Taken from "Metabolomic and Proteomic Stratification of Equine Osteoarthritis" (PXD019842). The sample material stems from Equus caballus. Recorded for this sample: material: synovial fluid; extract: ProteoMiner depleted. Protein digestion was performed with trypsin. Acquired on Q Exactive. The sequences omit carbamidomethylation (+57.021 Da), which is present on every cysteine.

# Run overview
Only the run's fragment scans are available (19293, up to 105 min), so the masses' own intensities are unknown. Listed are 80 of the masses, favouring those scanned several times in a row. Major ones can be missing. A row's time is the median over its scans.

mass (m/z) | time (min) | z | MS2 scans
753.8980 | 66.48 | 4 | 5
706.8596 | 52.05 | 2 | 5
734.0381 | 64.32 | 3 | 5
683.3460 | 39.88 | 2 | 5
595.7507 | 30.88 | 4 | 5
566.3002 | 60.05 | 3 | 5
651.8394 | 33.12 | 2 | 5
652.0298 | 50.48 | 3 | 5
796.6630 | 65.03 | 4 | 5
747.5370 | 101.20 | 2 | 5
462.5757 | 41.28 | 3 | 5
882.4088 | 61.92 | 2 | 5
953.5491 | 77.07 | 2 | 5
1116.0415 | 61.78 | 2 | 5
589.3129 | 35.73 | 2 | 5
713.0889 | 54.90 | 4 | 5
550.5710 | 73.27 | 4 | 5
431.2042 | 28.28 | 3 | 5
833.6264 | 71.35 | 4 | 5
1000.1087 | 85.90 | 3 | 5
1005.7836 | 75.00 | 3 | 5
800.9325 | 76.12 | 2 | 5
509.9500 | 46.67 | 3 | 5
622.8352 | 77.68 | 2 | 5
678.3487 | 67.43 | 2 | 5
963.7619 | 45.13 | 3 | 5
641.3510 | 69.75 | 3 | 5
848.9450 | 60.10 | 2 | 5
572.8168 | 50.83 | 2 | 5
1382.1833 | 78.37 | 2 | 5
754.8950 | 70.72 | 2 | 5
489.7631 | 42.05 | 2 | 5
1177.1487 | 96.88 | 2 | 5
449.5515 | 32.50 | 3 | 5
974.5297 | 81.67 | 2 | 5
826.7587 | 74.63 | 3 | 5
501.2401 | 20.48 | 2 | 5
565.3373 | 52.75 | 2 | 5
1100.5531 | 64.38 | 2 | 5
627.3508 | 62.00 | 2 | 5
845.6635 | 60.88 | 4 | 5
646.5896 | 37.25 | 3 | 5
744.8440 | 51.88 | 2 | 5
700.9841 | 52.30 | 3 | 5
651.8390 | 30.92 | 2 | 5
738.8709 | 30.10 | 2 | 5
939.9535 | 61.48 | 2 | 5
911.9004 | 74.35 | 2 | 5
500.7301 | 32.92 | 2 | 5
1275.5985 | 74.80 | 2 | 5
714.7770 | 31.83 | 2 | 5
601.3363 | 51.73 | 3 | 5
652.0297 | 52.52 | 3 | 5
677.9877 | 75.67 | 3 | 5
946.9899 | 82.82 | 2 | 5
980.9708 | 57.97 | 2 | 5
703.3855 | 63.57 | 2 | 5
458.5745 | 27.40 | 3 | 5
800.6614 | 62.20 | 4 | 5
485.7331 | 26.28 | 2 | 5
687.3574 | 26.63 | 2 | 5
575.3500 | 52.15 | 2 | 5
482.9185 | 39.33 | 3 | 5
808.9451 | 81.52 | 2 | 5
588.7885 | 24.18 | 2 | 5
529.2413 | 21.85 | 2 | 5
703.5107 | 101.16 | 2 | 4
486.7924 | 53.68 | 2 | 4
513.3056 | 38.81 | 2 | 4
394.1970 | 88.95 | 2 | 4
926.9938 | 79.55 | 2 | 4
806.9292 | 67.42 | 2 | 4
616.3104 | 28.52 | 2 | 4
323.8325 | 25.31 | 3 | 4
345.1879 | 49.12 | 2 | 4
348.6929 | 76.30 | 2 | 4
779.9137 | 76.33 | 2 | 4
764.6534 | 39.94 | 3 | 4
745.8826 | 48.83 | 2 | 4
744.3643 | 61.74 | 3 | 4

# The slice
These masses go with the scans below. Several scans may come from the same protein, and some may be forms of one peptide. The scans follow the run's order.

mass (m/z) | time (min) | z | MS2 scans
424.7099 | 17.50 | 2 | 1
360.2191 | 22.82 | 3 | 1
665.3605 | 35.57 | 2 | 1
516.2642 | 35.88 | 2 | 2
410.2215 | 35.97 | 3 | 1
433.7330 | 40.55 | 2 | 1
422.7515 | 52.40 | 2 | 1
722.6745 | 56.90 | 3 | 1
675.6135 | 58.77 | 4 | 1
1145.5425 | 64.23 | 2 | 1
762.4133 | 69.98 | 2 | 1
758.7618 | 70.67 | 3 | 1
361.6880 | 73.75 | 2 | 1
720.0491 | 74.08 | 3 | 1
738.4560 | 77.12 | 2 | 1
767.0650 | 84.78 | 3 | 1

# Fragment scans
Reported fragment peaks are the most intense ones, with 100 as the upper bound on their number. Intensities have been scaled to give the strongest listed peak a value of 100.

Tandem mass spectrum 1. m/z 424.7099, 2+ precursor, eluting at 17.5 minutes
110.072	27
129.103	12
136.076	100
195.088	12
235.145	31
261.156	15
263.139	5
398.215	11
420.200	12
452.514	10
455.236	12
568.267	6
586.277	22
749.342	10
Fragment assignments: y3 +GGK (261.156), y4 +H (398.215), y5 +G (455.236), y6 +M (586.277), y7 +Y (749.342), b2 +VY (263.139), y1-H2O (129.103), a2 (235.145), internal-GH (195.088), imm(H) (110.072), imm(Y) (136.076)
ID: VYMGHGGK (confidence 99%)
Source protein: Cytosolic non-specific dipeptidase (CNDP2, F7B5P1)

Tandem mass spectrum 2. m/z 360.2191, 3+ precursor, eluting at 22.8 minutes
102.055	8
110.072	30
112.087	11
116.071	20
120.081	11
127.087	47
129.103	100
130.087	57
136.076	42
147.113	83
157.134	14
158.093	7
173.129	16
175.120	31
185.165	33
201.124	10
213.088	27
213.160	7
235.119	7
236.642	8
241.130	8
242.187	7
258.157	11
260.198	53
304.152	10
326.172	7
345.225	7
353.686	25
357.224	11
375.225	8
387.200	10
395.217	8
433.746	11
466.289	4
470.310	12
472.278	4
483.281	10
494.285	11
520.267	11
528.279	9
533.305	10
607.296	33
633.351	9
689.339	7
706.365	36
Fragment assignments: y1 +K (147.113), y2 +L (260.198), y3 +D (375.225), y4 +P (472.278), y4^2 (236.642), y7^2 +TRH (433.746), y8^2 +V (483.281), b2 +IV (213.160), b4 +TR (470.310), y1-H2O (129.103), y1-NH3 (130.087), y2-H2O (242.187), a2 (185.165), internal-PDL (326.172), internal-VTR (357.224), internal-TRH (395.217), internal-VTRH (494.285), imm(H) (110.072), imm(R-NH3) (112.087)
ID: IVTRHPDLK (confidence 99%)
Source protein: Calpain small subunit 1 (CAPNS1, A0A3Q2KXP3)

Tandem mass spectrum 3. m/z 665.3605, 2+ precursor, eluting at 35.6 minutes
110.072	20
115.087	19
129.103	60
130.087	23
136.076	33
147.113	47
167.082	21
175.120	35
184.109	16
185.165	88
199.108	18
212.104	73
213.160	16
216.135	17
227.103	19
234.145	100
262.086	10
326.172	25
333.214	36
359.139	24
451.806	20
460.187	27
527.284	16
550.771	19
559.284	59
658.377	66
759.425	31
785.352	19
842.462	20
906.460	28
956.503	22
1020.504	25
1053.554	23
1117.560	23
Fragment assignments: y1 +K (147.113), y2 +S (234.145), y3 +V (333.214), y6 +PEV (658.377), y7 +T (759.425), y8 +M(ox) (906.460), y9 +N (1020.504), y10 +P (1117.560), y10^2 (559.284), b2 +LV (213.160), y1-H2O (129.103), y1-NH3 (130.087), y2-H2O (216.135), y8-CH4SO (842.462), y9-CH4SO (956.503), y10-CH4SO (1053.554), y10-CH4SO^2 (527.284), y10-NH3^2 (550.771), a2 (185.165), internal-PN-CO (184.109), internal-TP (199.108), internal-PN (212.104), internal-PE (227.103), internal-NM(ox) (262.086), internal-PEV (326.172), internal-PNM(ox) (359.139), internal-PNM(ox)T (460.187)
ID: LVPNM(ox)TPEVVSK (confidence 99%)
Source protein: Cytosolic non-specific dipeptidase (CNDP2, F7B5P1)

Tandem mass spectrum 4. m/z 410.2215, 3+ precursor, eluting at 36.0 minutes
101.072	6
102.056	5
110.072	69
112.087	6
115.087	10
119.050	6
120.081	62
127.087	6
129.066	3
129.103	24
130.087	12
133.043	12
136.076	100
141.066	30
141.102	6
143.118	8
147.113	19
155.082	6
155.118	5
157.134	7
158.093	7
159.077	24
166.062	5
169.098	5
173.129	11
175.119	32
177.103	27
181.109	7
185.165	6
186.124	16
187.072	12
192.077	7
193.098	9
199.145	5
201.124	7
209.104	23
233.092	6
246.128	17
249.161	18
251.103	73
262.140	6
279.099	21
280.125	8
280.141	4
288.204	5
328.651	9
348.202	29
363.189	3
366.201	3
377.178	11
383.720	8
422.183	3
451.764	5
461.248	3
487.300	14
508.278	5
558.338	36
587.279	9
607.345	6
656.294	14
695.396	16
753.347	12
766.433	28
Fragment assignments: y1 +R (175.119), y2 +L (288.204), y4 +AQ (487.300), y5 +A (558.338), y6 +H (695.396), y6^2 (348.202), y7 +A (766.433), y7^2 (383.720), b2 +AD (187.072), y1-NH3 (158.093), a2 (159.077), internal-AHA (280.141), imm(Q) (101.072), imm(H) (110.072), imm(R-NH3) (112.087), imm(Y) (136.076)
ID: ADYIAHAAQLR (confidence 99%)
Source protein: Heme-binding protein 1 (HEBP1, A0A9L0RVR8)

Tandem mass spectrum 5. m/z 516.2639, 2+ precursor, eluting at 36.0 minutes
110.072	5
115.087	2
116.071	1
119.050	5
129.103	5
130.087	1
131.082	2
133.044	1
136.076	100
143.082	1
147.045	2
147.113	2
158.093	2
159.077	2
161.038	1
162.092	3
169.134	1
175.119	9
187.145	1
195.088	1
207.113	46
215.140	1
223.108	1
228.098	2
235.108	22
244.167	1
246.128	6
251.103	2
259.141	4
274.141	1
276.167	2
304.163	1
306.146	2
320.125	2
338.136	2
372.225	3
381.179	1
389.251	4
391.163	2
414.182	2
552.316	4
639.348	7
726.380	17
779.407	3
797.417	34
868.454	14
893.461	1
Fragment assignments: y1 +R (175.119), y2 +T (276.167), y3 +L (389.251), y4 +Y (552.316), y5 +S (639.348), y6 +S (726.380), y7 +A (797.417), y8 +A (868.454), b2 +YA (235.108), b3 +A (306.146), y1-NH3 (158.093), y2-NH3 (259.141), y3-NH3 (372.225), y7-H2O (779.407), a2 (207.113), internal-AA-CO (115.087), internal-AS-CO (131.082), internal-AA (143.082), internal-AS (159.077), internal-LT-CO (187.145), internal-LT (215.140), internal-SY-CO (223.108), internal-SY (251.103), internal-SSY-H2O (320.125), internal-SSY (338.136), imm(Y) (136.076)
ID: YAASSYLTR (confidence 99%)
Source protein: Immmunoglobulin lambda light chain variable region (IGL, A0A0A1E493)

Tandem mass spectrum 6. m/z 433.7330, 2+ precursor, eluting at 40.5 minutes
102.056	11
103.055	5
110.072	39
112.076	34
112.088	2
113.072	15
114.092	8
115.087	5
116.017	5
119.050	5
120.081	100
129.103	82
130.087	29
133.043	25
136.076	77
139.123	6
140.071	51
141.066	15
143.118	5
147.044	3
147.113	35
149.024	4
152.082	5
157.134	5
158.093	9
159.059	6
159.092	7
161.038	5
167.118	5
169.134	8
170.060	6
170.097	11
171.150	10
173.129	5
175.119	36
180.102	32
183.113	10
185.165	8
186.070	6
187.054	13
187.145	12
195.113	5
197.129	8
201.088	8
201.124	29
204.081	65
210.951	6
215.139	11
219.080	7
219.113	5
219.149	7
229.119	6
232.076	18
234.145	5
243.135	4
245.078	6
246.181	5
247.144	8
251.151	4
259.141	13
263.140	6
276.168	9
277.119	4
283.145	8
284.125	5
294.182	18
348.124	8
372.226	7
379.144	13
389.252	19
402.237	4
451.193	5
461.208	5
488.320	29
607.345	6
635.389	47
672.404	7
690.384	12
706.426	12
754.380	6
Fragment assignments: y1 +R (175.119), y2 +T (276.168), y3 +L (389.252), y4 +V (488.320), y5 +F (635.389), y6 +A (706.426), b2 +CA (232.076), b3 +F (379.144), y1-NH3 (158.093), y2-NH3 (259.141), y3-NH3 (372.226), a1 (133.043), a2 (204.081), imm(R-NH3) (112.088), imm(F) (120.081)
ID: CAFVLTR (confidence 99%)
Source protein: N-acylglucosamine 2-epimerase (RENBP, F7B0V7)

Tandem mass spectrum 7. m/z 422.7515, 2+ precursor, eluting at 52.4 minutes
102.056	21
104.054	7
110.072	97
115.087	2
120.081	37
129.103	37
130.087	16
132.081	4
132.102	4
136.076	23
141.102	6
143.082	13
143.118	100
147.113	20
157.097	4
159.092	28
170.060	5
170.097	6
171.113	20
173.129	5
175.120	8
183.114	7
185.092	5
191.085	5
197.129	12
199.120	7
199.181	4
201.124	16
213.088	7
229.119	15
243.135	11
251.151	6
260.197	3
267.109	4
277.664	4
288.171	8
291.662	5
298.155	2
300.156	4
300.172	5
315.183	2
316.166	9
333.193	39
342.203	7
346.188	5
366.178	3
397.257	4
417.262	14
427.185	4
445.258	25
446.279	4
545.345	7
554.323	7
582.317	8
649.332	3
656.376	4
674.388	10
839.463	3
Fragment assignments: y1 +K (147.113), y2 +W (333.193), y3 +I (446.279), y4 +V (545.345), y5 +E (674.388), b2 +GL (171.113), b3 +E (300.156), y1-H2O (129.103), y1-NH3 (130.087), y2-H2O (315.183), y2-NH3 (316.166), y5-H2O (656.376), a2 (143.118), internal-LEV (342.203), imm(E) (102.056), imm(W) (159.092)
ID: GLEVIWK (confidence 99%)
Source protein: Immmunoglobulin lambda light chain variable region (IGL, A0A0A1E493)

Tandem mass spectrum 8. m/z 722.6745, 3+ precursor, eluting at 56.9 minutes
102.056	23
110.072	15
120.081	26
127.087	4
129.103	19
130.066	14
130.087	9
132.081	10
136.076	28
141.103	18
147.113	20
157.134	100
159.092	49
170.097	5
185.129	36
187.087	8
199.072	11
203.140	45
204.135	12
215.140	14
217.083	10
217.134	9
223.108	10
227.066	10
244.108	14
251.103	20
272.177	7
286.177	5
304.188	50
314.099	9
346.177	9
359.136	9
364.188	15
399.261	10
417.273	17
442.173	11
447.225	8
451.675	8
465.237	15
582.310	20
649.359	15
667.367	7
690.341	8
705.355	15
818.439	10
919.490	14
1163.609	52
Fragment assignments: y1 +K (147.113), y2 +G (204.135), y6 (705.355), y7 +L (818.439), y8 +T (919.490), y10 +PF (1163.609), y10^2 (582.310), y12^2 +SE (690.341), b2 +AL (185.129), y1-H2O (129.103), y1-NH3 (130.087), a2 (157.134), a3 (286.177), internal-SE-H2O (199.072), internal-TL (215.140), internal-SE (217.083), internal-GW (244.108), internal-PFT (346.177), internal-DGW (359.136), imm(E) (102.056), imm(F) (120.081), imm(W) (159.092)
ID: ALEDGWDSEPFTLTERDGK (confidence 90%)
Source protein: Cytosolic non-specific dipeptidase (CNDP2, F7B5P1)

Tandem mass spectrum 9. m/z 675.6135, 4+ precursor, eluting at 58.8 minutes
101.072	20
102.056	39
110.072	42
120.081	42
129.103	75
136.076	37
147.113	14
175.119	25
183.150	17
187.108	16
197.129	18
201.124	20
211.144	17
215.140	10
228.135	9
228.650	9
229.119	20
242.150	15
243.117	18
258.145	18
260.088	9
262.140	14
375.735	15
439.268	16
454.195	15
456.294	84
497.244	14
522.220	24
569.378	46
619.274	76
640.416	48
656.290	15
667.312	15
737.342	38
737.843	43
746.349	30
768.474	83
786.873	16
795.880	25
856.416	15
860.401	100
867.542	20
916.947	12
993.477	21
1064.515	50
Fragment assignments: y1 +R (175.119), y4 +PLA (456.294), y4^2 (228.650), y5 +L (569.378), y6 +A (640.416), y7 +Q (768.474), y8 +V (867.542), b7 (856.416), b8 +H (993.477), b8^2 (497.244), b9 +A (1064.515), b12^2 +PGD (667.312), b14^2 +GT (746.349), b15^2 +V (795.880), b16^2 +E (860.401), b17^2 +L (916.947), y4-NH3 (439.268), b14-H2O^2 (737.342), b15-H2O^2 (786.873), internal-LP-CO (183.150), internal-TV (201.124), internal-LP (211.144), internal-VQ (228.135), internal-VE (229.119), internal-GTV (258.145), imm(Q) (101.072), imm(E) (102.056), imm(H) (110.072), b14-H2O^2 13C (737.843)
ID: AREQEELHAPGDGTVELVQALPLAR (confidence 99%)
Source protein: Thymidine phosphorylase (TYMP, A0A9L0T2D6)

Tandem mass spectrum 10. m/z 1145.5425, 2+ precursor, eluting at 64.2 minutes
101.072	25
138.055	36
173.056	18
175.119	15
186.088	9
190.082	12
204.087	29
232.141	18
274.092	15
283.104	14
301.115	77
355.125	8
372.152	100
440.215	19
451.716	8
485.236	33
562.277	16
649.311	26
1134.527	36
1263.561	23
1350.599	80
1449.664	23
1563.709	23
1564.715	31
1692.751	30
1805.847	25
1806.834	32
Fragment assignments: y1 +R (175.119), y2 +G (232.141), y5 +GCL (562.277), y6 +S (649.311), y11 (1134.527), y12 +E (1263.561), y13 +S (1350.599), y14 +V (1449.664), y15 +N (1563.709), y16 +E (1692.751), y17 +L (1805.847), b2 +DG (173.056), b3 +Q (301.115), b4 +A (372.152), b5 +I (485.236), b3-H2O (283.104), b4-NH3 (355.125), internal-GQ (186.088), imm(Q) (101.072), y15 13C (1564.715), y17 13C (1806.834)
ID: DGQAILENVSEGGEELSGCLGR (confidence 99%)
Source protein: N-acylglucosamine 2-epimerase (RENBP, F7B0V7)

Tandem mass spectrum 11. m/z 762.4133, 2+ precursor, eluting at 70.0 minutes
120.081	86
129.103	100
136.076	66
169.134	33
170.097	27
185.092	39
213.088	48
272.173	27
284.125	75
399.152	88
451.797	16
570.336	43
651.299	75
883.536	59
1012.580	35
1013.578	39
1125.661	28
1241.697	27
Fragment assignments: y2 +PR (272.173), y5 +ALN (570.336), y8 +SIL (883.536), y9 +E (1012.580), y10 +I (1125.661), b2 +DP (213.088), b3 +A (284.125), b4 +D (399.152), a2 (185.092), y9 13C (1013.578)
ID: DPADIESILALNPR (confidence 99%)
Source protein: Dihydropyrimidine dehydrogenase [NADP(+)] (DPYD, A0A9L0RNT1)

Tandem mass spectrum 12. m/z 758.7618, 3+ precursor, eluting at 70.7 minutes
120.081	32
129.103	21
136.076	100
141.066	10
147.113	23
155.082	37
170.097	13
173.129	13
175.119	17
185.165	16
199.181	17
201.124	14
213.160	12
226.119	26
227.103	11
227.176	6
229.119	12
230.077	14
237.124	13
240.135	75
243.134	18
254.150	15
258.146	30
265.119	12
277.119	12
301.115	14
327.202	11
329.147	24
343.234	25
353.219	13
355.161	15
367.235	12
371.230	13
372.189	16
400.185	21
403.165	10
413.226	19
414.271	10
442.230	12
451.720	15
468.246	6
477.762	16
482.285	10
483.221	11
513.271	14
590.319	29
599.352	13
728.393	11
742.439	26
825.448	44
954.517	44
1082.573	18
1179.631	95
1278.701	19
Fragment assignments: y1 +R (175.119), y4 +AHV (482.285), y6 +FL (742.439), y8 +PD (954.517), y8^2 (477.762), y10 +GA (1082.573), y11 +P (1179.631), y11^2 (590.319), y12 +V (1278.701), b3 +GTV (258.146), b4 +L (371.230), b2-H2O (141.066), b3-H2O (240.135), b4-H2O (353.219), a4 (343.234), internal-PGA (226.119), internal-VPG (254.150), internal-ADN (301.115), internal-NVI (327.202), internal-DNV (329.147), internal-IVPG (367.235), internal-ADNV (400.185), internal-DNVI (442.230), imm(F) (120.081)
ID: GTVLLADNVIVPGAPDFLAHVR (confidence 90%)
Source protein: Catechol O-methyltransferase (COMT, Q5H879)

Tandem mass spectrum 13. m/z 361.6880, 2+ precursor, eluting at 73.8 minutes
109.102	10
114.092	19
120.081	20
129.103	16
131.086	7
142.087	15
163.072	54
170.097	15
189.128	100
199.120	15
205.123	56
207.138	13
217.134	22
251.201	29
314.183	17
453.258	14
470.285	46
Fragment assignments: none
ID: no reliable match

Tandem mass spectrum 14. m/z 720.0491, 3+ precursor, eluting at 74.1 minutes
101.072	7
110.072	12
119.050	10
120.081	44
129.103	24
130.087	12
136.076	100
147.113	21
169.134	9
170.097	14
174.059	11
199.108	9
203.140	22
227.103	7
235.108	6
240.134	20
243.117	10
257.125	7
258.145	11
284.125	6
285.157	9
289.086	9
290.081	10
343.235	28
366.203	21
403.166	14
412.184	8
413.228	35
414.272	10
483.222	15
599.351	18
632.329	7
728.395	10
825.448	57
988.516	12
Fragment assignments: y1 +K (147.113), y3 +PV (343.235), y4 +A (414.272), y6 +GQ (599.351), y7 +E (728.395), y8 +P (825.448), y8^2 (413.228), y9 +Y (988.516), b3 +GTV (258.145), y1-H2O (129.103), y1-NH3 (130.087), b3-H2O (240.134), internal-PE-CO (199.108), internal-PE (227.103), internal-GQA (257.125), internal-PEG (284.125), internal-ING (285.157), internal-CE (290.081), internal-LCE (403.166), internal-PEGQ (412.184), internal-PEGQA (483.222), imm(Q) (101.072), imm(Y) (136.076)
ID: GTVLCELINGLYPEGQAPVK (confidence 90%)
Source protein: Transgelin (TAGLN2, F6QXN5)

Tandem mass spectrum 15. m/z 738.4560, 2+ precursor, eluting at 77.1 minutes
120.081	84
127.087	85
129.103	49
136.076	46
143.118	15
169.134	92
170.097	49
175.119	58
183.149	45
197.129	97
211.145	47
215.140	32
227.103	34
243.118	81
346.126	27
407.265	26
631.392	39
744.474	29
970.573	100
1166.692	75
Fragment assignments: y1 +R (175.119), y5 (631.392), y6 +I (744.474), y8 +PE (970.573), y10 +PV (1166.692), b2 +VP (197.129), b4 +LP (407.265), a2 (169.134), internal-PL-CO (183.149), internal-PL (211.145), internal-PE (227.103), imm(F) (120.081)
ID: VPLPVPEIPLVFR (confidence 99%)
Source protein: Interferon induced protein 35 (IFI35, A0A9L0T3W4)

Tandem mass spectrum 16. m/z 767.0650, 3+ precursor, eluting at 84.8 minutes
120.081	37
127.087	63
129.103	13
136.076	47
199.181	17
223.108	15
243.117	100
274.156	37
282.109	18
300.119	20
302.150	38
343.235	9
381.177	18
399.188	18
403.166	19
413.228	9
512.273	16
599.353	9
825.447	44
Fragment assignments: y3 +PVK (343.235), y6 +GQA (599.353), y8 +PE (825.447), y8^2 (413.228), b3 +(+26)-DGT (300.119), b4 +V (399.188), b5 +L (512.273), y1-H2O (129.103), b3-H2O (282.109), b4-H2O (381.177), internal-LCE (403.166), imm(Y) (136.076)
ID: (+26)-DGTVLCELINGLYPEGQAPVK (confidence 35%); something else (confidence 65%)
Source protein: Transgelin (TAGLN2, F6QXN5), if the peptide is right

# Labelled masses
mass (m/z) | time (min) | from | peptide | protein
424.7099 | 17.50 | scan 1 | VYMGHGGK | CNDP2
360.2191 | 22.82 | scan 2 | IVTRHPDLK | CAPNS1
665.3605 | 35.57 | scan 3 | LVPNM(ox)TPEVVSK | CNDP2
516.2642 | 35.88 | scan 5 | YAASSYLTR | IGL
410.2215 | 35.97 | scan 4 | ADYIAHAAQLR | HEBP1
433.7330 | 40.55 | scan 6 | CAFVLTR | RENBP
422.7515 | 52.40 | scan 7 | GLEVIWK | IGL
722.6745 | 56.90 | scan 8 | ALEDGWDSEPFTLTERDGK | CNDP2
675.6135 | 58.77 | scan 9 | AREQEELHAPGDGTVELVQALPLAR | TYMP
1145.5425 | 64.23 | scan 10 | DGQAILENVSEGGEELSGCLGR | RENBP
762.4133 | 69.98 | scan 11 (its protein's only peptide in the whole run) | DPADIESILALNPR | DPYD (rests on one peptide)
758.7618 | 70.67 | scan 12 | GTVLLADNVIVPGAPDFLAHVR | COMT
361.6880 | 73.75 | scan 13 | not assigned | -
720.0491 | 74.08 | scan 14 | GTVLCELINGLYPEGQAPVK | TAGLN2
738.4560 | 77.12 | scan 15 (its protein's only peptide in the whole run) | VPLPVPEIPLVFR | IFI35 (rests on one peptide)
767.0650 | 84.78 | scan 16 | (+26)-DGTVLCELINGLYPEGQAPVK (only a guess) | TAGLN2, if the peptide is right

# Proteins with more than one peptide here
- Scans 1, 3 and 8: 3 peptides of Cytosolic non-specific dipeptidase (CNDP2, F7B5P1). These scans cover residues 106-124, 344-355 and 376-383 of its 475 residues.
- Scans 5 and 7: 2 peptides of Immmunoglobulin lambda light chain variable region (IGL, A0A0A1E493). These scans cover residues 166-172 and 195-203 of its 224 residues.
- Scans 6 and 10: 2 peptides of N-acylglucosamine 2-epimerase (RENBP, F7B0V7). These scans cover residues 114-120 and 231-252 of its 432 residues.